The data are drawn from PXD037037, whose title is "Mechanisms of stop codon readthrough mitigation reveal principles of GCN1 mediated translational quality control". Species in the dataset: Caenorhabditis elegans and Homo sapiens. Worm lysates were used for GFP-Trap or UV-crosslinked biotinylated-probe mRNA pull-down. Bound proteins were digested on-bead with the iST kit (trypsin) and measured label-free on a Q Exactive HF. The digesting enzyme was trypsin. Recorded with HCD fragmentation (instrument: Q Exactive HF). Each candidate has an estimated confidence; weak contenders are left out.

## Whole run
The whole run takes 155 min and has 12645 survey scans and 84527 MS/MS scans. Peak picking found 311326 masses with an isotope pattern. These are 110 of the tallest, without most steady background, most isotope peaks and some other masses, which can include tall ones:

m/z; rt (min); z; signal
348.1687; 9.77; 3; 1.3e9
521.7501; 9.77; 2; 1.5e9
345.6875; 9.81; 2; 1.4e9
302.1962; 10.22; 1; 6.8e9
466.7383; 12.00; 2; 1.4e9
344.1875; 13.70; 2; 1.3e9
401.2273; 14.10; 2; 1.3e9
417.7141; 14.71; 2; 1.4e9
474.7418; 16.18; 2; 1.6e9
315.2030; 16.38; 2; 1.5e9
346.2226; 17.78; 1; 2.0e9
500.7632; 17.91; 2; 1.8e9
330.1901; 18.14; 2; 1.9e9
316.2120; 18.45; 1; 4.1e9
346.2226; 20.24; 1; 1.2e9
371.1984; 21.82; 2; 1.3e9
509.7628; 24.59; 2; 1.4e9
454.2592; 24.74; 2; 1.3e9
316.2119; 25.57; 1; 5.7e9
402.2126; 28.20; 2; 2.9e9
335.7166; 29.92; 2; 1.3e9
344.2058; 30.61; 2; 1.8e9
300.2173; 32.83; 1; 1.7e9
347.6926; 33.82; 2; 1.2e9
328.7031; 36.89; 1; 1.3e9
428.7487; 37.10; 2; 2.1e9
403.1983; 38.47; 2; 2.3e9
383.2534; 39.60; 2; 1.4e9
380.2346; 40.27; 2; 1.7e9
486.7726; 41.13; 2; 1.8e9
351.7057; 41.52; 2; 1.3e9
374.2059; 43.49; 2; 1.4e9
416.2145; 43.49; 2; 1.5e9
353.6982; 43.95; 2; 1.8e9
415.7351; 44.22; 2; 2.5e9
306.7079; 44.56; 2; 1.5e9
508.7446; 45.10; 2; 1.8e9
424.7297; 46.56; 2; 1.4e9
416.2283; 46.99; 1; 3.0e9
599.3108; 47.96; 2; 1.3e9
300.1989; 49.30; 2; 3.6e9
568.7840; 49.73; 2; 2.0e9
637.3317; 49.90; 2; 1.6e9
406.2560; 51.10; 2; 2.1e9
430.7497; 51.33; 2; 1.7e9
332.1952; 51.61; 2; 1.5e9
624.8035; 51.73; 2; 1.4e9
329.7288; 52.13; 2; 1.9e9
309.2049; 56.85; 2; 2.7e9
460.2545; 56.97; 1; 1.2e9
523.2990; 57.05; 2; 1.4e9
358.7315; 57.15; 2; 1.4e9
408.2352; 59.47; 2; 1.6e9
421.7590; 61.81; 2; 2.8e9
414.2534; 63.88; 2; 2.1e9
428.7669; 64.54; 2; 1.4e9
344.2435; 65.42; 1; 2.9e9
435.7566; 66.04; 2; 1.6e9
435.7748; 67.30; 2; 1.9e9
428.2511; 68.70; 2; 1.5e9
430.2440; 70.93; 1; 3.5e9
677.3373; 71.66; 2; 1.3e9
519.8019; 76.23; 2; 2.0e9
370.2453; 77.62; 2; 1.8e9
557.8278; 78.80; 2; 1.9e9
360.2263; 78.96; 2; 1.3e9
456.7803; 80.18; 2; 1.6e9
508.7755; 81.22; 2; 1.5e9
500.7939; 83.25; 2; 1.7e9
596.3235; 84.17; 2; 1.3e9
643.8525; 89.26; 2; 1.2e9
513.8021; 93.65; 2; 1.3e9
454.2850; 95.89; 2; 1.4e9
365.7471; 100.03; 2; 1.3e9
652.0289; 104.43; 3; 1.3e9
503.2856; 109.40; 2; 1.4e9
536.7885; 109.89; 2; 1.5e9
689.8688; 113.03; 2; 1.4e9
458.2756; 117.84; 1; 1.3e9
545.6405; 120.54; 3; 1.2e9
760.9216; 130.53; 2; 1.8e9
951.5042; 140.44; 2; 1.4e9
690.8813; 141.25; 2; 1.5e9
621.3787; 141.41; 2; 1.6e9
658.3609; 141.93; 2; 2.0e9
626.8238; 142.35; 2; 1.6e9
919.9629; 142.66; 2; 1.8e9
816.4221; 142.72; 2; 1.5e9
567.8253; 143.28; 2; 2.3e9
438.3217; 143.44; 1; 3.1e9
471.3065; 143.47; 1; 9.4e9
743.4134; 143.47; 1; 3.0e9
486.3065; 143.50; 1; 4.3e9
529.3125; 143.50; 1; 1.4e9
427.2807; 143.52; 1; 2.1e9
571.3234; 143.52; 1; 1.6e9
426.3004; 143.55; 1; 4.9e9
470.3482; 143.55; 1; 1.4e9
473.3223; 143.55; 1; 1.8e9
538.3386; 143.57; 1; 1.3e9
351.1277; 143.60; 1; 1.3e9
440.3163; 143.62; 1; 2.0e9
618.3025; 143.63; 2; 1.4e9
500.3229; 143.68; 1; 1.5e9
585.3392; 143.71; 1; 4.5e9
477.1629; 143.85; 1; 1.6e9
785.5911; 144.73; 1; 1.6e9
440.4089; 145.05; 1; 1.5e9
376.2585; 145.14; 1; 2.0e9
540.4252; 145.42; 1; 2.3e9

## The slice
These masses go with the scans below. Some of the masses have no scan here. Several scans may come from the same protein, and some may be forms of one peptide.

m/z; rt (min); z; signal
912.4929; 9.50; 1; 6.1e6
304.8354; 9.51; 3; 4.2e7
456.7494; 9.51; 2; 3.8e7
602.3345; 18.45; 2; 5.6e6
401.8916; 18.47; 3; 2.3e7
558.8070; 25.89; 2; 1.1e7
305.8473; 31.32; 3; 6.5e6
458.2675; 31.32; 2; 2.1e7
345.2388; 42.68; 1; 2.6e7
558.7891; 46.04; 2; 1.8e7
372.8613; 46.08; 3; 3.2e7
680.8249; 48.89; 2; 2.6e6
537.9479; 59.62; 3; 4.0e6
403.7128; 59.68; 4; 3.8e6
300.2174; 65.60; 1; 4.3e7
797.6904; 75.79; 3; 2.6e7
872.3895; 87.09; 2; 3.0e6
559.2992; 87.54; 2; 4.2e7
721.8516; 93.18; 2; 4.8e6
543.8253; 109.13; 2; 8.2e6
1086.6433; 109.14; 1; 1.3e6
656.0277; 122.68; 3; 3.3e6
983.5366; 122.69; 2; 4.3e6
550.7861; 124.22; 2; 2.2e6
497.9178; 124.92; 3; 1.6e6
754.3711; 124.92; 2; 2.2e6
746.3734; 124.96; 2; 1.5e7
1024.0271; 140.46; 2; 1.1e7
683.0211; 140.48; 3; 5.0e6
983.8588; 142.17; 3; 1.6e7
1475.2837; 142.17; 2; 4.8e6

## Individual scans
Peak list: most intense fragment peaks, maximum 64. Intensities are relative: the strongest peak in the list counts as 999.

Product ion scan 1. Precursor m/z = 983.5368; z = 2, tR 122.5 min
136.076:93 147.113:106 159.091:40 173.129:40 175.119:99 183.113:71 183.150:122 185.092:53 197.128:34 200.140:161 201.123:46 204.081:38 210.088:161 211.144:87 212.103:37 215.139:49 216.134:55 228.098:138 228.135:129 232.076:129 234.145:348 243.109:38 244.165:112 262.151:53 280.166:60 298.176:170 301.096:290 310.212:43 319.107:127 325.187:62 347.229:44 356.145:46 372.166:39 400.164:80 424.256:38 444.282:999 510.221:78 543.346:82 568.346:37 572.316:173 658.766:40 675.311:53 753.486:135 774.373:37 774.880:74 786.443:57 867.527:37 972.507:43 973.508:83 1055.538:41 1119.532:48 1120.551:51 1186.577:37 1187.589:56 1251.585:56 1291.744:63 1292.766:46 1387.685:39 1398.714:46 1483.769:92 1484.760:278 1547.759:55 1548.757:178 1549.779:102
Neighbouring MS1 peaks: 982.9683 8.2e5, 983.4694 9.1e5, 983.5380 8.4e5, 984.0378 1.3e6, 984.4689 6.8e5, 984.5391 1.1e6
Proposed peptide: NLGGQGETTQLNPLVPISK (confidence 90%)
Explained peaks:
147.113 → y1
234.145 → y2
347.229 → y3
444.282 → y4
543.346 → y5
753.486 → y7
867.527 → y8
228.135 → b2
216.134 → y2-H2O
1292.766 → y12-H2O
200.140 → a2
243.109 → int(GGQ)
280.166 → int(PIS-H2O)
298.176 → int(PIS)
310.212 → int(PLV)
325.187 → int(LNP)
424.256 → int(NPLV)

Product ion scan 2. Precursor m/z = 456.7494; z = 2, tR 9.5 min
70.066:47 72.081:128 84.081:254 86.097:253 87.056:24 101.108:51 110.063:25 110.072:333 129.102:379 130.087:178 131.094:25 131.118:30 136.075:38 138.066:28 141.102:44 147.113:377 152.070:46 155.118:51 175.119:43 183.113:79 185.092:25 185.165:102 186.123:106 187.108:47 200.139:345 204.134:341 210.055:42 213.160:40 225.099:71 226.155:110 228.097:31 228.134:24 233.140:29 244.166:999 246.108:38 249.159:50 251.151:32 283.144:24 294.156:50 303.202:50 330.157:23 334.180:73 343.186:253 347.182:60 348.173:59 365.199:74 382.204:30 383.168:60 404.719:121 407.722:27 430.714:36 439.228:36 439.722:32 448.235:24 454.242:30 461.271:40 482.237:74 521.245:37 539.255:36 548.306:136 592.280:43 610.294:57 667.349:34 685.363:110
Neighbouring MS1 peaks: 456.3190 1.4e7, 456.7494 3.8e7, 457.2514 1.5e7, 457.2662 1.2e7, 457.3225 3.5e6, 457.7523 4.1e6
Proposed peptide: NLHSSAVGK (confidence 99%)
Explained peaks:
147.113 → y1
204.134 → y2
303.202 → y3
461.271 → y5
548.306 → y6
685.363 → y7
343.186 → y7++
228.134 → b2
539.255 → b5
610.294 → b6
129.102 → y1-H2O
130.087 → y1-NH3
186.123 → y2-H2O
187.108 → y2-NH3
667.349 → y7-H2O
334.180 → y7-H2O++
347.182 → b3-H2O
521.245 → b5-H2O
592.280 → b6-H2O
87.056 → a1
200.139 → a2
448.235 → prec-NH3++
225.099 → int(HS)
228.097 → int(SSA-H2O)
246.108 → int(SSA)
251.151 → int(LH)
383.168 → int(HSSA)
72.081 → Imm-V
84.081 → Imm-K-NH3
86.097 → Imm-L/I
101.108 → Imm-K
110.072 → Imm-H

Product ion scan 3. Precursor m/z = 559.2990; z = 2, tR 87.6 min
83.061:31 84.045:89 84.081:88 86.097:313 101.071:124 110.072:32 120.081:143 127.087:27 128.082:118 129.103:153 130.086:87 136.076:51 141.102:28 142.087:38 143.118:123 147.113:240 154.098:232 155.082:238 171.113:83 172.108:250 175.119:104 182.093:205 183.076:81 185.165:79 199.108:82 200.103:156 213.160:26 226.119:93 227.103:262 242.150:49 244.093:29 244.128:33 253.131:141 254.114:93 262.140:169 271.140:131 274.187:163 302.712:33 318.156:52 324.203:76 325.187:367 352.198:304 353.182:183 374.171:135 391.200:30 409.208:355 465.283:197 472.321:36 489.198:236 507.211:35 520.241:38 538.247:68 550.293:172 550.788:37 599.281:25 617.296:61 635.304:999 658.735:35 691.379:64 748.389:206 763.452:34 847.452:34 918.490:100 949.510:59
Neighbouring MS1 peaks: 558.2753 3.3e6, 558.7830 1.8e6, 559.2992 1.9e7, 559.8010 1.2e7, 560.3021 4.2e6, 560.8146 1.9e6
Proposed peptide: QAAVIPEFDK (confidence 99%)
Explained peaks:
147.113 → y1
262.140 → y2
409.208 → y3
538.247 → y4
635.304 → y5
318.156 → y5++
748.389 → y6
847.452 → y7
918.490 → y8
200.103 → b2
271.140 → b3
129.103 → y1-H2O
130.086 → y1-NH3
244.128 → y2-H2O
391.200 → y3-H2O
520.241 → y4-H2O
617.296 → y5-H2O
182.093 → b2-H2O
183.076 → b2-NH3
253.131 → b3-H2O
254.114 → b3-NH3
352.198 → b4-H2O
353.182 → b4-NH3
465.283 → b5-H2O
691.379 → b7-H2O
101.071 → a1
172.108 → a2
550.293 → prec-H2O++
550.788 → prec-NH3++
143.118 → int(AV-CO)
171.113 → int(AV)
185.165 → int(VI-CO)
199.108 → int(PE-CO)
213.160 → int(VI)
227.103 → int(PE)
242.150 → int(AAV)
374.171 → int(PEF)
489.198 → int(PEFD)
84.045 → Imm-E-H2O
84.081 → Imm-K-NH3
86.097 → Imm-L/I
120.081 → Imm-F

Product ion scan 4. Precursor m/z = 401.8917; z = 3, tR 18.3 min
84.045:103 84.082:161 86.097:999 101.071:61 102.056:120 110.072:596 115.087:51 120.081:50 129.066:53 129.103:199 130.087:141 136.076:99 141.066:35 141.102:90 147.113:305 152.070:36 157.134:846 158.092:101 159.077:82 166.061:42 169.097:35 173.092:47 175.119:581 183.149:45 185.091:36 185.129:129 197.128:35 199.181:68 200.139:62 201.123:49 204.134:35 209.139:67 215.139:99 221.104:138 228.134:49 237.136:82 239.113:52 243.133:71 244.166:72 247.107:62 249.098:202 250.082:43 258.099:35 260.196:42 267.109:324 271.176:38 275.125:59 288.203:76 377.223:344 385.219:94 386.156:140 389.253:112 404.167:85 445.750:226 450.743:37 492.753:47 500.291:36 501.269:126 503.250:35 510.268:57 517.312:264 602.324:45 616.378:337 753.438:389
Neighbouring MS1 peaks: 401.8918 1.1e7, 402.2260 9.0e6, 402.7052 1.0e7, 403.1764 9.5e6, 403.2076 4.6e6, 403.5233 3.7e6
Proposed peptide: AIEHHVQTIR (confidence 99%)
Explained peaks:
175.119 → y1
288.203 → y2
389.253 → y3
517.312 → y4
616.378 → y5
753.438 → y6
377.223 → y6++
445.750 → y7++
510.268 → y8++
185.129 → b2
158.092 → y1-NH3
271.176 → y2-NH3
501.269 → y8-H2O++
157.134 → a2
197.128 → int(TI-H2O)
200.139 → int(VQ-CO)
209.139 → int(HV-CO)
215.139 → int(TI)
228.134 → int(VQ)
237.136 → int(HV)
239.113 → int(EH-CO)
243.133 → int(IE)
249.098 → int(EH-H2O)
267.109 → int(EH)
275.125 → int(HH)
386.156 → int(EHH-H2O)
404.167 → int(EHH)
84.045 → Imm-E-H2O
86.097 → Imm-L/I
101.071 → Imm-Q
102.056 → Imm-E
110.072 → Imm-H

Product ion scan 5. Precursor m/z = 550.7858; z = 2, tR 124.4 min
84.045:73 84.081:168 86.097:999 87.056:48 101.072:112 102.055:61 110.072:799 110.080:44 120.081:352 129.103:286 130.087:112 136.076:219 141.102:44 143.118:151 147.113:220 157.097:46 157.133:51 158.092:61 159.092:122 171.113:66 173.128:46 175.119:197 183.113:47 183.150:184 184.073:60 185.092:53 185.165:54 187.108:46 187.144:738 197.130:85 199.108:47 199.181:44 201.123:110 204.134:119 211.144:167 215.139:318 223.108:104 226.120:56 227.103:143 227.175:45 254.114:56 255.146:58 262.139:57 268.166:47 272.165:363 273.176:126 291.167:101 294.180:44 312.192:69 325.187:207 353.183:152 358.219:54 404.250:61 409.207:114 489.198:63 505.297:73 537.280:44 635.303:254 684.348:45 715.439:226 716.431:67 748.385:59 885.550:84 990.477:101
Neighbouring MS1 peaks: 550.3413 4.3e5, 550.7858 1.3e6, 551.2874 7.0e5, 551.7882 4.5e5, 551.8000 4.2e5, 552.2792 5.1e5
Compared with scan 3, this peptide measures about 17.03 Da lighter. The peaks in common include scan 3's y1, y2, y3, y5 and y6. Shifted by that mass: that scan's b3 to 254.114.
Proposed peptide: (pyro)-QAAVIPEFDK (confidence 99%)
Explained peaks:
147.113 → y1
262.139 → y2
409.207 → y3
635.303 → y5
748.385 → y6
254.114 → b3
353.183 → b4
129.103 → y1-H2O
130.087 → y1-NH3
84.045 → a1
226.120 → a3
325.187 → a4
489.198 → int(PEFD)
84.081 → Imm-K-NH3
86.097 → Imm-L/I
101.072 → Imm-Q
102.055 → Imm-E
120.081 → Imm-F

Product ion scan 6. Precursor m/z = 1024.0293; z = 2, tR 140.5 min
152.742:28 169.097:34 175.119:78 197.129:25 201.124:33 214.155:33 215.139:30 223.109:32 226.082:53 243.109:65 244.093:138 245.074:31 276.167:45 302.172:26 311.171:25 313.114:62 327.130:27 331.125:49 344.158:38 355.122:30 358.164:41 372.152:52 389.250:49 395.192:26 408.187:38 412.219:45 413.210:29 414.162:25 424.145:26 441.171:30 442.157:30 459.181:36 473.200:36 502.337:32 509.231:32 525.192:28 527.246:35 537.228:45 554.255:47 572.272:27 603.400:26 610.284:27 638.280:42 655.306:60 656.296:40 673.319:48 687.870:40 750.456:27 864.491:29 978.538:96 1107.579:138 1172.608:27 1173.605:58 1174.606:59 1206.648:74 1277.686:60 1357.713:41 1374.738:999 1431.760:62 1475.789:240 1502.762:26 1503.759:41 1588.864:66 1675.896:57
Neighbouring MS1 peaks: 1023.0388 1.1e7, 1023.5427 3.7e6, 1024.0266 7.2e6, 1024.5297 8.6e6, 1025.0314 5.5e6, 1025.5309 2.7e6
Proposed peptide: GANESLTPAVENNFTLLTR (confidence 99%)
Explained peaks:
175.119 → y1
276.167 → y2
389.250 → y3
502.337 → y4
750.456 → y6
864.491 → y7
978.538 → y8
1107.579 → y9
1206.648 → y10
1277.686 → y11
1374.738 → y12
687.870 → y12++
1475.789 → y13
1588.864 → y14
1675.896 → y15
243.109 → b3
372.152 → b4
459.181 → b5
572.272 → b6
673.319 → b7
1357.713 → y12-NH3
226.082 → b3-NH3
355.122 → b4-NH3
441.171 → b5-H2O
442.157 → b5-NH3
554.255 → b6-H2O
655.306 → b7-H2O
656.296 → b7-NH3
344.158 → a4
169.097 → int(PA)
197.129 → int(LT-H2O)
201.124 → int(SL)
215.139 → int(LT)
244.093 → int(NE)
302.172 → int(SLT)
313.114 → int(NES-H2O)
331.125 → int(NES)

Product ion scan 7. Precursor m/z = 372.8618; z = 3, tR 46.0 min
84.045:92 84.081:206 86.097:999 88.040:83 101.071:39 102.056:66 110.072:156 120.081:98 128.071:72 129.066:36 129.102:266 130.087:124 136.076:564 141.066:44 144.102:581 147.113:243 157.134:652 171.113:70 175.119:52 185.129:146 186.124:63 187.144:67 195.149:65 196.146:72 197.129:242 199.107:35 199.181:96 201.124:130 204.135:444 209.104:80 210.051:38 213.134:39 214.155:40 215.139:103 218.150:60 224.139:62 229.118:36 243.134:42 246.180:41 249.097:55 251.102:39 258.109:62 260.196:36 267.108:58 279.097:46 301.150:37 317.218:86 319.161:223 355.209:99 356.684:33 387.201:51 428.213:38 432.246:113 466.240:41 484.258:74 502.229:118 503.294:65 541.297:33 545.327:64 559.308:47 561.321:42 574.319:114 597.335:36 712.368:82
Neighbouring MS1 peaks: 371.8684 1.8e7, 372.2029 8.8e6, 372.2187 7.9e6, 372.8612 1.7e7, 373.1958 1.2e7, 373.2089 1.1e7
Proposed peptide: QLYDIEHAK (confidence 99%)
Explained peaks:
147.113 → y1
218.150 → y2
355.209 → y3
484.258 → y4
597.335 → y5
712.368 → y6
356.684 → y6++
129.102 → y1-H2O
130.087 → y1-NH3
201.124 → y2-NH3
466.240 → y4-H2O
224.139 → b2-H2O
387.201 → b3-H2O
502.229 → b4-H2O
101.071 → a1
214.155 → a2
84.045 → Imm-E-H2O
84.081 → Imm-K-NH3
86.097 → Imm-L/I
88.040 → Imm-D
102.056 → Imm-E
110.072 → Imm-H
136.076 → Imm-Y

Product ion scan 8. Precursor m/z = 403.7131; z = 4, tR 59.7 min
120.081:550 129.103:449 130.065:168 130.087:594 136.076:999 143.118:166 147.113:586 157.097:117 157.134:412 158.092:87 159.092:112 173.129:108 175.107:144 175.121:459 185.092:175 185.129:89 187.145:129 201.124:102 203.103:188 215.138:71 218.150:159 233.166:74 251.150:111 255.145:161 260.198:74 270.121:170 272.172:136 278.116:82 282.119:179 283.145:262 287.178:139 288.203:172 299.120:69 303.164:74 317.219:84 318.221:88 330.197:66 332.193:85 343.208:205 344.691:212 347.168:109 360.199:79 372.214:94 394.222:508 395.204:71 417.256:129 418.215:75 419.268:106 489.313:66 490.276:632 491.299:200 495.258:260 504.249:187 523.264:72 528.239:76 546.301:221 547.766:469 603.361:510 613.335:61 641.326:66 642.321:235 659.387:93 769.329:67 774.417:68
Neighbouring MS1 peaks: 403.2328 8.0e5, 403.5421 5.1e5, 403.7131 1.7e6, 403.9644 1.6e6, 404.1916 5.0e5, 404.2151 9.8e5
Proposed peptide: ALSGHLQMDIENRK (confidence 99%)
Explained peaks:
147.113 → y1
417.256 → y3
546.301 → y4
659.387 → y5
330.197 → y5++
774.417 → y6
642.321 → y10++
185.129 → b2
129.103 → y1-H2O
130.087 → y1-NH3
157.134 → a2

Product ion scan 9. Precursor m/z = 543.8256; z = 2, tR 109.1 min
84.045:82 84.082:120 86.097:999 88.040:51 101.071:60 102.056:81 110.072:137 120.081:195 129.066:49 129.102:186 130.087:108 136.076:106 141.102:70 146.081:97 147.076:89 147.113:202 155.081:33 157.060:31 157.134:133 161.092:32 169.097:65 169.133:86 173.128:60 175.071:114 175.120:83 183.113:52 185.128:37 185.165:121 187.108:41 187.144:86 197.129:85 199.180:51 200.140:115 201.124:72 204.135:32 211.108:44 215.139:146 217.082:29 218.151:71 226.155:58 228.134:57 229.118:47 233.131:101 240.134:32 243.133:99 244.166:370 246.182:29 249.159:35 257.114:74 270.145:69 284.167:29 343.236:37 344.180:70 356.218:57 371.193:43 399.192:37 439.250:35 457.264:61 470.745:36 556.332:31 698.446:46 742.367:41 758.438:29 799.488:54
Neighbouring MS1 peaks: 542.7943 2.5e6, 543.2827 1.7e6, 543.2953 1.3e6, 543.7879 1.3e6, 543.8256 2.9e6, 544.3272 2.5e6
Proposed peptide: SSLTIELVPK (confidence 99%)
Explained peaks:
147.113 → y1
244.166 → y2
343.236 → y3
698.446 → y6
799.488 → y7
175.071 → b2
129.102 → y1-H2O
130.087 → y1-NH3
226.155 → y2-H2O
157.060 → b2-H2O
270.145 → b3-H2O
371.193 → b4-H2O
147.076 → a2
344.180 → int(TIE)
356.218 → int(IEL)
457.264 → int(LTIE)
84.045 → Imm-E-H2O
84.082 → Imm-K-NH3
86.097 → Imm-L/I
102.056 → Imm-E

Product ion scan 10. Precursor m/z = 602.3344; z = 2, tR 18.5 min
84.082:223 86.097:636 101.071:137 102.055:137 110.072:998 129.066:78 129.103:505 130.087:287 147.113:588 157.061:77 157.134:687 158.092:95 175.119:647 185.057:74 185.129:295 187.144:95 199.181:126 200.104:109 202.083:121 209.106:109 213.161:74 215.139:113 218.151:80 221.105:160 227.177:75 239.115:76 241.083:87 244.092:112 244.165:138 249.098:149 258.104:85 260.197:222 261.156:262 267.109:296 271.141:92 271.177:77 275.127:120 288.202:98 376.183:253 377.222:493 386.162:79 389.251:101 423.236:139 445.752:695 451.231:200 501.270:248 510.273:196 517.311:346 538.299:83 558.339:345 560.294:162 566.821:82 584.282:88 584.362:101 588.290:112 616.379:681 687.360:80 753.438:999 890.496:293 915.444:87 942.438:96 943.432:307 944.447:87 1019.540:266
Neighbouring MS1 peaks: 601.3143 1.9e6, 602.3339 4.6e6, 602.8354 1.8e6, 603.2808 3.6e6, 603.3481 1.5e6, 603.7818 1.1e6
Same neutral mass as scan 4, at another charge and at about the same time. Recurring here: that scan's y2, y3, y4, y5, y6, y6++, y7++ and y8++.
Proposed peptide: AIEHHVQTIR (confidence 99%)
Explained peaks:
175.119 → y1
288.202 → y2
389.251 → y3
517.311 → y4
616.379 → y5
753.438 → y6
377.222 → y6++
890.496 → y7
445.752 → y7++
1019.540 → y8
510.273 → y8++
566.821 → y9++
185.129 → b2
451.231 → b4
588.290 → b5
687.360 → b6
158.092 → y1-NH3
271.177 → y2-NH3
501.270 → y8-H2O++
157.134 → a2
423.236 → a4
560.294 → a5
187.144 → int(TI-CO)
215.139 → int(TI)
239.115 → int(EH-CO)
249.098 → int(EH-H2O)
267.109 → int(EH)
275.127 → int(HH)
86.097 → Imm-L/I
101.071 → Imm-Q
102.055 → Imm-E
110.072 → Imm-H

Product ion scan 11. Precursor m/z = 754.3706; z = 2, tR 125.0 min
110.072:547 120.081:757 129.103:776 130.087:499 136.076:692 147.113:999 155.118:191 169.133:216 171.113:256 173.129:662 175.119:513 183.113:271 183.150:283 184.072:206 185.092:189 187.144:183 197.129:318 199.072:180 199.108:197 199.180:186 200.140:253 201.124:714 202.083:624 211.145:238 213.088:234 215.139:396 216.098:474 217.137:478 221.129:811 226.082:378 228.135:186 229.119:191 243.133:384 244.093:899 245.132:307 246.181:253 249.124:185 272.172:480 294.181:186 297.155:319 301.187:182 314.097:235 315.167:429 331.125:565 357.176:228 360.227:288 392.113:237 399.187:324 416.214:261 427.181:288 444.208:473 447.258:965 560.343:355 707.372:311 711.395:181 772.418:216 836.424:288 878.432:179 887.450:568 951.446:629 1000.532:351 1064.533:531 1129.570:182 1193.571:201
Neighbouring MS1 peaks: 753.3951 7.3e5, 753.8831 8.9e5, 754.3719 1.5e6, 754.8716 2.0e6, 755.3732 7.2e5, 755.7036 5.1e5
Proposed peptide: LSNELDEM(ox)ISNVK (confidence 99%)
Explained peaks:
147.113 → y1
246.181 → y2
360.227 → y3
447.258 → y4
560.343 → y5
707.372 → y6
836.424 → y7
951.446 → y8
1064.533 → y9
1193.571 → y10
201.124 → b2
315.167 → b3
444.208 → b4
129.103 → y1-H2O
130.087 → y1-NH3
772.418 → y7-CH4SO
887.450 → y8-CH4SO
1000.532 → y9-CH4SO
1129.570 → y10-CH4SO
183.113 → b2-H2O
297.155 → b3-H2O
427.181 → b4-NH3
173.129 → a2
416.214 → a4
331.125 → int(SNE)
357.176 → int(NEL)
392.113 → int(DEM(ox))

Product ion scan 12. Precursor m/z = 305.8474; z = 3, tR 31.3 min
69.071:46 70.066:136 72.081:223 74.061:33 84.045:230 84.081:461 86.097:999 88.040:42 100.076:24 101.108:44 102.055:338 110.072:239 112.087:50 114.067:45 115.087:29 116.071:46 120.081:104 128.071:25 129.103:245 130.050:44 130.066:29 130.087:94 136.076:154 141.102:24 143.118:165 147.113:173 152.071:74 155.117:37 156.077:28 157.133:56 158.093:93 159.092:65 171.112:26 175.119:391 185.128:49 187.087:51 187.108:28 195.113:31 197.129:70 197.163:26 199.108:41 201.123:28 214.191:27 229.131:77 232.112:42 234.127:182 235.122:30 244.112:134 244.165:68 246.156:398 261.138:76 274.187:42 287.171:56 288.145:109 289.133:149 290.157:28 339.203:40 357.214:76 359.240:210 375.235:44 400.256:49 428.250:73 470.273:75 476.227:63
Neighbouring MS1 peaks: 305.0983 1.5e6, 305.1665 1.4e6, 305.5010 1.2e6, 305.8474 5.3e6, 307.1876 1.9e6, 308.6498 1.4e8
Proposed peptide: KLDAELAR (confidence 98%)
Explained peaks:
175.119 → y1
246.156 → y2
359.240 → y3
357.214 → b3
428.250 → b4
158.093 → y1-NH3
229.131 → y2-NH3
470.273 → y4-H2O
339.203 → b3-H2O
101.108 → a1
214.191 → a2
400.256 → a4
84.045 → Imm-E-H2O
84.081 → Imm-K-NH3
86.097 → Imm-L/I
88.040 → Imm-D
102.055 → Imm-E
112.087 → Imm-R-NH3

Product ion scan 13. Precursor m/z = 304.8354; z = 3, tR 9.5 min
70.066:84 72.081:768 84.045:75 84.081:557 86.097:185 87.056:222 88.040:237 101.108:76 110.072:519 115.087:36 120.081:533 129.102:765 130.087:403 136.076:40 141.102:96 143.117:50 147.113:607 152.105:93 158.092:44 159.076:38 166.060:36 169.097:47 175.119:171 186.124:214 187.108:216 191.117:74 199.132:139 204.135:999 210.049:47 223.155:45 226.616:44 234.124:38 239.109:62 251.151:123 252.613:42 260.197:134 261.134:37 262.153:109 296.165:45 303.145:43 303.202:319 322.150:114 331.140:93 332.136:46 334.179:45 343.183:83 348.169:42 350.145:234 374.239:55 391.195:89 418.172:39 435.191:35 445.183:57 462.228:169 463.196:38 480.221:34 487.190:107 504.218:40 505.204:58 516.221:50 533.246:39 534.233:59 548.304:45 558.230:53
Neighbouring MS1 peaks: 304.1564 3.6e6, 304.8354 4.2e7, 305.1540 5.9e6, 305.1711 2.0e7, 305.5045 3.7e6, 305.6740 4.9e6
The same neutral mass as scan 2, in a different charge state and at about the same time. Recurring here: scan 2's y1, y2, y3, y6 and y7++.
Proposed peptide: NLHSSAVGK (confidence 99%)
Explained peaks:
147.113 → y1
204.135 → y2
303.202 → y3
152.105 → y3++
374.239 → y4
548.304 → y6
343.183 → y7++
226.616 → b4++
129.102 → y1-H2O
130.087 → y1-NH3
186.124 → y2-H2O
187.108 → y2-NH3
334.179 → y7-H2O++
348.169 → b3-NH3
87.056 → a1
159.076 → int(SA)
223.155 → int(LH-CO)
251.151 → int(LH)
72.081 → Imm-V
84.081 → Imm-K-NH3
86.097 → Imm-L/I
101.108 → Imm-K
110.072 → Imm-H

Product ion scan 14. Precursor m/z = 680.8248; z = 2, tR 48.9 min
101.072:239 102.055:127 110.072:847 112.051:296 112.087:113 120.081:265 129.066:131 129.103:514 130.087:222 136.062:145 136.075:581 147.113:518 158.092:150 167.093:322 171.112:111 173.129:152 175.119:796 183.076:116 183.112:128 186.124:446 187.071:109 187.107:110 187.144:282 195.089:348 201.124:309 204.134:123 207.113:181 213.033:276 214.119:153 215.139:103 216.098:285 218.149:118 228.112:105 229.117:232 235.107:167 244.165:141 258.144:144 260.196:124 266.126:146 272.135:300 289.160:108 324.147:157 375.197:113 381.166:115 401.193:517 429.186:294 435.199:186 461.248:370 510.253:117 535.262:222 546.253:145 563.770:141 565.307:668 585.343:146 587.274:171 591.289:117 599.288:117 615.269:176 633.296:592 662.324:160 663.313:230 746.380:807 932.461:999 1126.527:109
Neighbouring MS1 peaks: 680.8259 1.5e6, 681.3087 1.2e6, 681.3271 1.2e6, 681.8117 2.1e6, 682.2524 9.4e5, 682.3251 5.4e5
Proposed peptide: YAGHWLGDNTAR (confidence 99%)
Explained peaks:
175.119 → y1
461.248 → y4
633.296 → y6
746.380 → y7
932.461 → y8
535.262 → y9++
1126.527 → y10
563.770 → y10++
599.288 → y11++
235.107 → b2
429.186 → b4
615.269 → b5
158.092 → y1-NH3
207.113 → a2
401.193 → a4
587.274 → a5
266.126 → int(AGH)
381.166 → int(GHW)
110.072 → Imm-H
112.087 → Imm-R-NH3
136.075 → Imm-Y

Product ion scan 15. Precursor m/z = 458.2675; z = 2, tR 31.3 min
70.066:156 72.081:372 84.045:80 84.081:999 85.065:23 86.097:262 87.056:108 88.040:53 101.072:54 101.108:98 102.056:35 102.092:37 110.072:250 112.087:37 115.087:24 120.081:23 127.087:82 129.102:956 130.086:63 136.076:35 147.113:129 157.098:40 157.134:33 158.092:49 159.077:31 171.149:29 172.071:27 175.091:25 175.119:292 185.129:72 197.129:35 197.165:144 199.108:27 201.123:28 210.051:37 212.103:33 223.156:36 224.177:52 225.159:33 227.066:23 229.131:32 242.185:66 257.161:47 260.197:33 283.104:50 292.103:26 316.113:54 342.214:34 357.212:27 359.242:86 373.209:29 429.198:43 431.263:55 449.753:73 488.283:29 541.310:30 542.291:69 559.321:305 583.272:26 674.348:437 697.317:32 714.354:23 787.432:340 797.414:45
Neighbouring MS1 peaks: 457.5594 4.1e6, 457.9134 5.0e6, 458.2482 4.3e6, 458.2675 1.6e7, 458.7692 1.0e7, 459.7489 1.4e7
Same neutral mass as scan 12, in a different charge state and at about the same time. The peaks in common include that scan's b3, y1 and y3.
Proposed peptide: KLDAELAR (confidence 99%)
Explained peaks:
175.119 → y1
359.242 → y3
488.283 → y4
559.321 → y5
674.348 → y6
787.432 → y7
242.185 → b2
357.212 → b3
158.092 → y1-NH3
229.131 → y2-NH3
342.214 → y3-NH3
541.310 → y5-H2O
542.291 → y5-NH3
224.177 → b2-H2O
225.159 → b2-NH3
101.108 → a1
449.753 → prec-NH3++
316.113 → int(DAE)
429.198 → int(LDAE)
84.045 → Imm-E-H2O
84.081 → Imm-K-NH3
86.097 → Imm-L/I
88.040 → Imm-D
102.056 → Imm-E
112.087 → Imm-R-NH3

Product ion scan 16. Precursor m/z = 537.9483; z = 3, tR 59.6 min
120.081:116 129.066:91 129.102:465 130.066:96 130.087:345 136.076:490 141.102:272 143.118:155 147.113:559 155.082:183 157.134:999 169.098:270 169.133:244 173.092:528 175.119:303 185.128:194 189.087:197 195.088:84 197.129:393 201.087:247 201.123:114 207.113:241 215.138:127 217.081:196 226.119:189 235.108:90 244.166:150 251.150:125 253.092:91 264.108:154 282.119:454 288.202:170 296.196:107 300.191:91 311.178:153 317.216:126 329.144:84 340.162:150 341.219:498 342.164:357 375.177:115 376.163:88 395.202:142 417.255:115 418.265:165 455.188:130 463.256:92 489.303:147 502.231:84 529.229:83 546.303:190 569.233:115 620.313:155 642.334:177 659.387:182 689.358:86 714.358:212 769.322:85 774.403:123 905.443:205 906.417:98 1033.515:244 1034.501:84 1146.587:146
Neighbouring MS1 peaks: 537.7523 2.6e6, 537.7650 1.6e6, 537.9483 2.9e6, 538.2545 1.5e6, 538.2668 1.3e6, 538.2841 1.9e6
Same neutral mass as scan 8, at another charge and at about the same time. Recurring here: scan 8's b2, y1, y3, y4, y5, y6 and y10++.
Proposed peptide: ALSGHLQMDIENRK (confidence 99%)
Explained peaks:
147.113 → y1
417.255 → y3
546.303 → y4
659.387 → y5
774.403 → y6
905.443 → y7
1033.515 → y8
1146.587 → y9
642.334 → y10++
714.358 → y12++
185.128 → b2
129.102 → y1-H2O
130.087 → y1-NH3
157.134 → a2
244.166 → a3
264.108 → int(SGH-H2O)
282.119 → int(SGH)
395.202 → int(LSGH)

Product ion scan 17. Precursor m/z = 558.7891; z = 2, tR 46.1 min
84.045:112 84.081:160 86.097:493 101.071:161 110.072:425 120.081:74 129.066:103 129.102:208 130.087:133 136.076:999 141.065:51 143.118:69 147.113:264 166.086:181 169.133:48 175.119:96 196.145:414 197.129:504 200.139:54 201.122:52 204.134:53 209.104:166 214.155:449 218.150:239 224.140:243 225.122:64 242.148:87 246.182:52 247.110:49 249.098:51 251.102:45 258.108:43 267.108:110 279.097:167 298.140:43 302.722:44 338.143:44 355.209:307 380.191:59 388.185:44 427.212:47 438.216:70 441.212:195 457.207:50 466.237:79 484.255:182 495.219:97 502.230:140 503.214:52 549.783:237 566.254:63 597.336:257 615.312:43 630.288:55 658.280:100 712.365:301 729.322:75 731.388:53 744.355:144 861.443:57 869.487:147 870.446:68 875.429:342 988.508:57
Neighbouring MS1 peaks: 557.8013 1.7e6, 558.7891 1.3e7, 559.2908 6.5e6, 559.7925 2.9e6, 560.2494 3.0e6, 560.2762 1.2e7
Same neutral mass as scan 7, in a different charge state and at about the same time. The peaks in common include that scan's y1, y2, y3, y4, y5 and y6.
Proposed peptide: QLYDIEHAK (confidence 99%)
Explained peaks:
147.113 → y1
218.150 → y2
355.209 → y3
484.255 → y4
597.336 → y5
712.365 → y6
875.429 → y7
438.216 → y7++
988.508 → y8
242.148 → b2
129.102 → y1-H2O
130.087 → y1-NH3
200.139 → y2-H2O
201.122 → y2-NH3
466.237 → y4-H2O
224.140 → b2-H2O
225.122 → b2-NH3
388.185 → b3-NH3
502.230 → b4-H2O
503.214 → b4-NH3
615.312 → b5-H2O
744.355 → b6-H2O
441.212 → b7-H2O++
101.071 → a1
214.155 → a2
549.783 → prec-H2O++
209.104 → int(HA)
249.098 → int(EH-H2O)
251.102 → int(YD-CO)
267.108 → int(EH)
279.097 → int(YD)
338.143 → int(EHA)
380.191 → int(IEH)
495.219 → int(DIEH)
84.045 → Imm-E-H2O
84.081 → Imm-K-NH3
86.097 → Imm-L/I
110.072 → Imm-H
136.076 → Imm-Y

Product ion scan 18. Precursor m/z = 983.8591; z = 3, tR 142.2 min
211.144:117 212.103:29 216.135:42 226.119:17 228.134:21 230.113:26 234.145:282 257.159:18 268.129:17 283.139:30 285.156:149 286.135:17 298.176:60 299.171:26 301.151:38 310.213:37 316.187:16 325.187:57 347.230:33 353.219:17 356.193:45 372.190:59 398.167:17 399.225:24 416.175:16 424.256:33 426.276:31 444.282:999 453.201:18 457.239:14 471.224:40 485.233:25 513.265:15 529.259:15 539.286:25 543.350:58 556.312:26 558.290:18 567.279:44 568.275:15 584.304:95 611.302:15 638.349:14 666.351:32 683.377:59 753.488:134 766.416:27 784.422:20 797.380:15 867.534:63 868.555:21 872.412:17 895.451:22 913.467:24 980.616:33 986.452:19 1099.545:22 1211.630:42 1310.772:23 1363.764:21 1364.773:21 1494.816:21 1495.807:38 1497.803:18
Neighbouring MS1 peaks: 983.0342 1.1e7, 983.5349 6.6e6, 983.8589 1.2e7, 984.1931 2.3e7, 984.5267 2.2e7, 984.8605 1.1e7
Compared with scan 1, this peptide measures about 983.50 Da heavier. The peaks in common include scan 1's y2, y3, y4, y5, y7 and y8. Shifted by that mass: scan 1's b2 to 1211.630 (b12 here).
Proposed peptide: NAVADLVTEANLGGQGETTQLNPLVPISK (confidence 99%)
Explained peaks:
234.145 → y2
347.230 → y3
444.282 → y4
543.350 → y5
753.488 → y7
867.534 → y8
980.616 → y9
1310.772 → y12
285.156 → b3
356.193 → b4
471.224 → b5
584.304 → b6
683.377 → b7
784.422 → b8
913.467 → b9
1211.630 → b12
216.135 → y2-H2O
426.276 → y4-H2O
268.129 → b3-NH3
567.279 → b6-NH3
666.351 → b7-NH3
766.416 → b8-H2O
895.451 → b9-H2O
257.159 → a3
556.312 → a6
211.144 → int(PL)
212.103 → int(NP)
228.134 → int(NL)
230.113 → int(TQ)
298.176 → int(PIS)
299.171 → int(ANL)
310.213 → int(PLV)
325.187 → int(LNP)
399.225 → int(VADL)
424.256 → int(NPLV)
457.239 → int(TQLN)

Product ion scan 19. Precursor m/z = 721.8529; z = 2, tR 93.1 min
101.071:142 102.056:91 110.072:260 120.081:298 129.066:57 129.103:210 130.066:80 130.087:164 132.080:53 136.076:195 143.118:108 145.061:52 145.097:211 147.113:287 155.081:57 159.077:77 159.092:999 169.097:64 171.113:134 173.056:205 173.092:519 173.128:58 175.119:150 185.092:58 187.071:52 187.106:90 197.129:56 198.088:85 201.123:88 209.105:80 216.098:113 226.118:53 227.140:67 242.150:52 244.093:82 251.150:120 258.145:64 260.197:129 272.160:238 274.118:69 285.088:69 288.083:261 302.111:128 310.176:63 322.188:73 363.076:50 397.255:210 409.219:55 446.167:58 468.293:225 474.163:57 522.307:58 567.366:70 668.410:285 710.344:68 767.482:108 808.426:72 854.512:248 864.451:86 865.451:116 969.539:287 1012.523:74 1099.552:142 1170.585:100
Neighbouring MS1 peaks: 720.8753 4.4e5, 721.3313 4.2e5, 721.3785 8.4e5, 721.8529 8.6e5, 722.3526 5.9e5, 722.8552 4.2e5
Proposed peptide: DGDWDSVTVAHLK (confidence 99%)
Explained peaks:
147.113 → y1
260.197 → y2
397.255 → y3
468.293 → y4
567.366 → y5
668.410 → y6
767.482 → y7
854.512 → y8
969.539 → y9
173.056 → b2
288.083 → b3
474.163 → b4
129.103 → y1-H2O
130.087 → y1-NH3
145.061 → a2
446.167 → a4
143.118 → int(VA-CO)
169.097 → int(SV-H2O)
171.113 → int(VA)
173.128 → int(VT-CO)
187.106 → int(SV)
201.123 → int(VT)
209.105 → int(AH)
251.150 → int(HL)
272.160 → int(TVA)
322.188 → int(AHL)
409.219 → int(TVAH)
110.072 → Imm-H
159.092 → Imm-W

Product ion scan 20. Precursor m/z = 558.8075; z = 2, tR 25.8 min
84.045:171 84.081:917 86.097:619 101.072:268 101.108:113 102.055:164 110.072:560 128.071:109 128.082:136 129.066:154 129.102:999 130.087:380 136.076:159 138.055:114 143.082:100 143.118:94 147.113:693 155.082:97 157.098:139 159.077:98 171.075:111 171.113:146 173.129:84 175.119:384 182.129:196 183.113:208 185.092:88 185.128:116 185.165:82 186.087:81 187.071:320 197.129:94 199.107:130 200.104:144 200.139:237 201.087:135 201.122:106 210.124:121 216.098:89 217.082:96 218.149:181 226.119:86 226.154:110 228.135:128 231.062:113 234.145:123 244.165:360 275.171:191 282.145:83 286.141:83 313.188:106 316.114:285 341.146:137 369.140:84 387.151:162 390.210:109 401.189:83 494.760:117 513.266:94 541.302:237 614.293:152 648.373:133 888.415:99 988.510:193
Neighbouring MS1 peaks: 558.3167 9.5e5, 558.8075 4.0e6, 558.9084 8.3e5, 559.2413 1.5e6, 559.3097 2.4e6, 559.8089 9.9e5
Proposed peptide: KPENPYIGAK (confidence 99%)
Explained peaks:
147.113 → y1
218.149 → y2
275.171 → y3
648.373 → y6
988.510 → y9
494.760 → y9++
226.154 → b2
129.102 → y1-H2O
130.087 → y1-NH3
200.139 → y2-H2O
201.122 → y2-NH3
101.108 → a1
341.146 → int(PEN)
84.045 → Imm-E-H2O
84.081 → Imm-K-NH3
86.097 → Imm-L/I
102.055 → Imm-E
136.076 → Imm-Y

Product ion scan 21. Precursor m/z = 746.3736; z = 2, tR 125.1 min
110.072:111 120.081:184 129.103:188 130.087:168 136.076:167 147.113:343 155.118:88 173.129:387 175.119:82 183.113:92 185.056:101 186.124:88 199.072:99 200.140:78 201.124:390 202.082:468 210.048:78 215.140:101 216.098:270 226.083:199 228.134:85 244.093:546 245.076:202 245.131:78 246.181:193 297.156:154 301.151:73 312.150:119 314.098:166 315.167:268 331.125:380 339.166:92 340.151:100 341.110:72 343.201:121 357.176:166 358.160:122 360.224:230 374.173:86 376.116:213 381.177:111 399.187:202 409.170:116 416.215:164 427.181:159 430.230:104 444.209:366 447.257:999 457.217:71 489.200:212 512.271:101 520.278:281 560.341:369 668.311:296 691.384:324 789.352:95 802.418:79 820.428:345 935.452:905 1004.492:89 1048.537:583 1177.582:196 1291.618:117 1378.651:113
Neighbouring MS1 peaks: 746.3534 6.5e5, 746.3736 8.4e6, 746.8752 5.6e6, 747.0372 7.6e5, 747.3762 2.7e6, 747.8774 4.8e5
Against scan 11, the neutral mass is about 15.99 Da lighter. Recurring here: scan 11's b2, b3, b4, y1, y2, y3, y4 and y5. Moved by the same mass: that scan's y6 to 691.384, y7 to 820.428, y8 to 935.452, y9 to 1048.537, y10 to 1177.582.
Proposed peptide: LSNELDEMISNVK (confidence 99%)
Explained peaks:
147.113 → y1
246.181 → y2
360.224 → y3
447.257 → y4
560.341 → y5
691.384 → y6
820.428 → y7
935.452 → y8
1048.537 → y9
1177.582 → y10
1291.618 → y11
1378.651 → y12
201.124 → b2
315.167 → b3
444.209 → b4
129.103 → y1-H2O
130.087 → y1-NH3
343.201 → y3-NH3
430.230 → y4-NH3
802.418 → y7-H2O
183.113 → b2-H2O
297.156 → b3-H2O
427.181 → b4-NH3
173.129 → a2
416.215 → a4
202.082 → int(SN)
216.098 → int(NE-CO)
226.083 → int(NE-H2O)
244.093 → int(NE)
245.076 → int(DE)
245.131 → int(MI)
301.151 → int(SNV)
331.125 → int(SNE)
339.166 → int(NEL-H2O)
340.151 → int(ELD-H2O)
357.176 → int(NEL)
358.160 → int(ELD)
374.173 → int(EMI)
376.116 → int(DEM)
489.200 → int(LDEM)
Probable co-eluting peptide: DRANPNPPAALGDEALDPFEK (3+, m/z 746.37): b4 457.217, y4 520.278, b6 668.311, b10 1004.492

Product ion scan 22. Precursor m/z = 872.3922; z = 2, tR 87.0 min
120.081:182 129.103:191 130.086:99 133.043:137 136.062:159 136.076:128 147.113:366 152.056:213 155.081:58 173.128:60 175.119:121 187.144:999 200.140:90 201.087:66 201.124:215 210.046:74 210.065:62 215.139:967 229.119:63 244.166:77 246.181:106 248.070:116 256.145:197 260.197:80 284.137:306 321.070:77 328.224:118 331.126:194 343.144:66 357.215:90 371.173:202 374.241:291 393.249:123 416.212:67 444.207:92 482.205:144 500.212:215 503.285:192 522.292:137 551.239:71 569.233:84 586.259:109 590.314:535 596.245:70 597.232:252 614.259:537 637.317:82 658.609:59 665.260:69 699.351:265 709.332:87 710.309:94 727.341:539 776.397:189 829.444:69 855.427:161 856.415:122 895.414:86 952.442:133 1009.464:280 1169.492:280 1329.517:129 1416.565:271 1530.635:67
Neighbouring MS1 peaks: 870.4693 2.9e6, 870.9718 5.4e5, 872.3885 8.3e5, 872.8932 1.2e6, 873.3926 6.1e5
Proposed peptide: TLLSC(cam)C(cam)GGGNSDEFVK (confidence 99%)
Explained peaks:
147.113 → y1
246.181 → y2
393.249 → y3
522.292 → y4
637.317 → y5
895.414 → y8
952.442 → y9
1009.464 → y10
1169.492 → y11
1329.517 → y12
665.260 → y12++
1416.565 → y13
215.139 → b2
328.224 → b3
129.103 → y1-H2O
130.086 → y1-NH3
187.144 → a2
120.081 → Imm-F
133.043 → Imm-C(cam)

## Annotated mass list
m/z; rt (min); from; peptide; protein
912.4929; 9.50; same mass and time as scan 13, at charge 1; NLHSSAVGK; immt-2
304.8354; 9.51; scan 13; NLHSSAVGK; immt-2
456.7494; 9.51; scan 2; NLHSSAVGK; immt-2
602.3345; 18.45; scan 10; AIEHHVQTIR; immt-2
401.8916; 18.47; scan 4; AIEHHVQTIR; immt-2
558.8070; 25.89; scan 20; KPENPYIGAK; immt-2
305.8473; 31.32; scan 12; KLDAELAR; immt-2
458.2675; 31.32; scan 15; KLDAELAR; immt-2
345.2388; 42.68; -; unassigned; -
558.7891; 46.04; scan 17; QLYDIEHAK; immt-2
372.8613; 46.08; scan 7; QLYDIEHAK; immt-2
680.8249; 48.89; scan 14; YAGHWLGDNTAR; aagr-2
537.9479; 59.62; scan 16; ALSGHLQMDIENRK; immt-2
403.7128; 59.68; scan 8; ALSGHLQMDIENRK; immt-2
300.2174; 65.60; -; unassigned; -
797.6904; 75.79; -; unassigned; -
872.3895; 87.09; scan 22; TLLSC(cam)C(cam)GGGNSDEFVK; immt-2
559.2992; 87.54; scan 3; QAAVIPEFDK; immt-2
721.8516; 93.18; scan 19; DGDWDSVTVAHLK; immt-2
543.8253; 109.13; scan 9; SSLTIELVPK; immt-2
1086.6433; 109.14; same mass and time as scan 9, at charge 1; SSLTIELVPK; immt-2
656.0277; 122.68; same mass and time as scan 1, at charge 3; NLGGQGETTQLNPLVPISK; immt-2
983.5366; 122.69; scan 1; NLGGQGETTQLNPLVPISK; immt-2
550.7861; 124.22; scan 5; (pyro)-QAAVIPEFDK; immt-2
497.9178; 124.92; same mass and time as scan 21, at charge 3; LSNELDEMISNVK; immt-2
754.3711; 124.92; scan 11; LSNELDEM(ox)ISNVK; immt-2
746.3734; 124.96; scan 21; LSNELDEMISNVK; immt-2
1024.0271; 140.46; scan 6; GANESLTPAVENNFTLLTR; immt-2
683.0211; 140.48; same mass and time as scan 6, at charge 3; GANESLTPAVENNFTLLTR; immt-2
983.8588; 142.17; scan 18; NAVADLVTEANLGGQGETTQLNPLVPISK; immt-2
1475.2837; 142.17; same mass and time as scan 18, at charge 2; NAVADLVTEANLGGQGETTQLNPLVPISK; immt-2

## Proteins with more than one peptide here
- Scans 1, 2, 3, 4, 5, 6, 7, 8, 9, 10, 11, 12, 13, 15, 16, 17, 18, 19, 20, 21 and 22: 14 peptides of MICOS complex subunit MIC60-2 (immt-2, Q9XXN2). These scans cover residues 127-136, 176-185, 193-205, 222-250, 256-268, 367-376, 378-385, 407-415, 426-434, 445-458, 496-511, 564-573 and 575-593 of its 654 residues.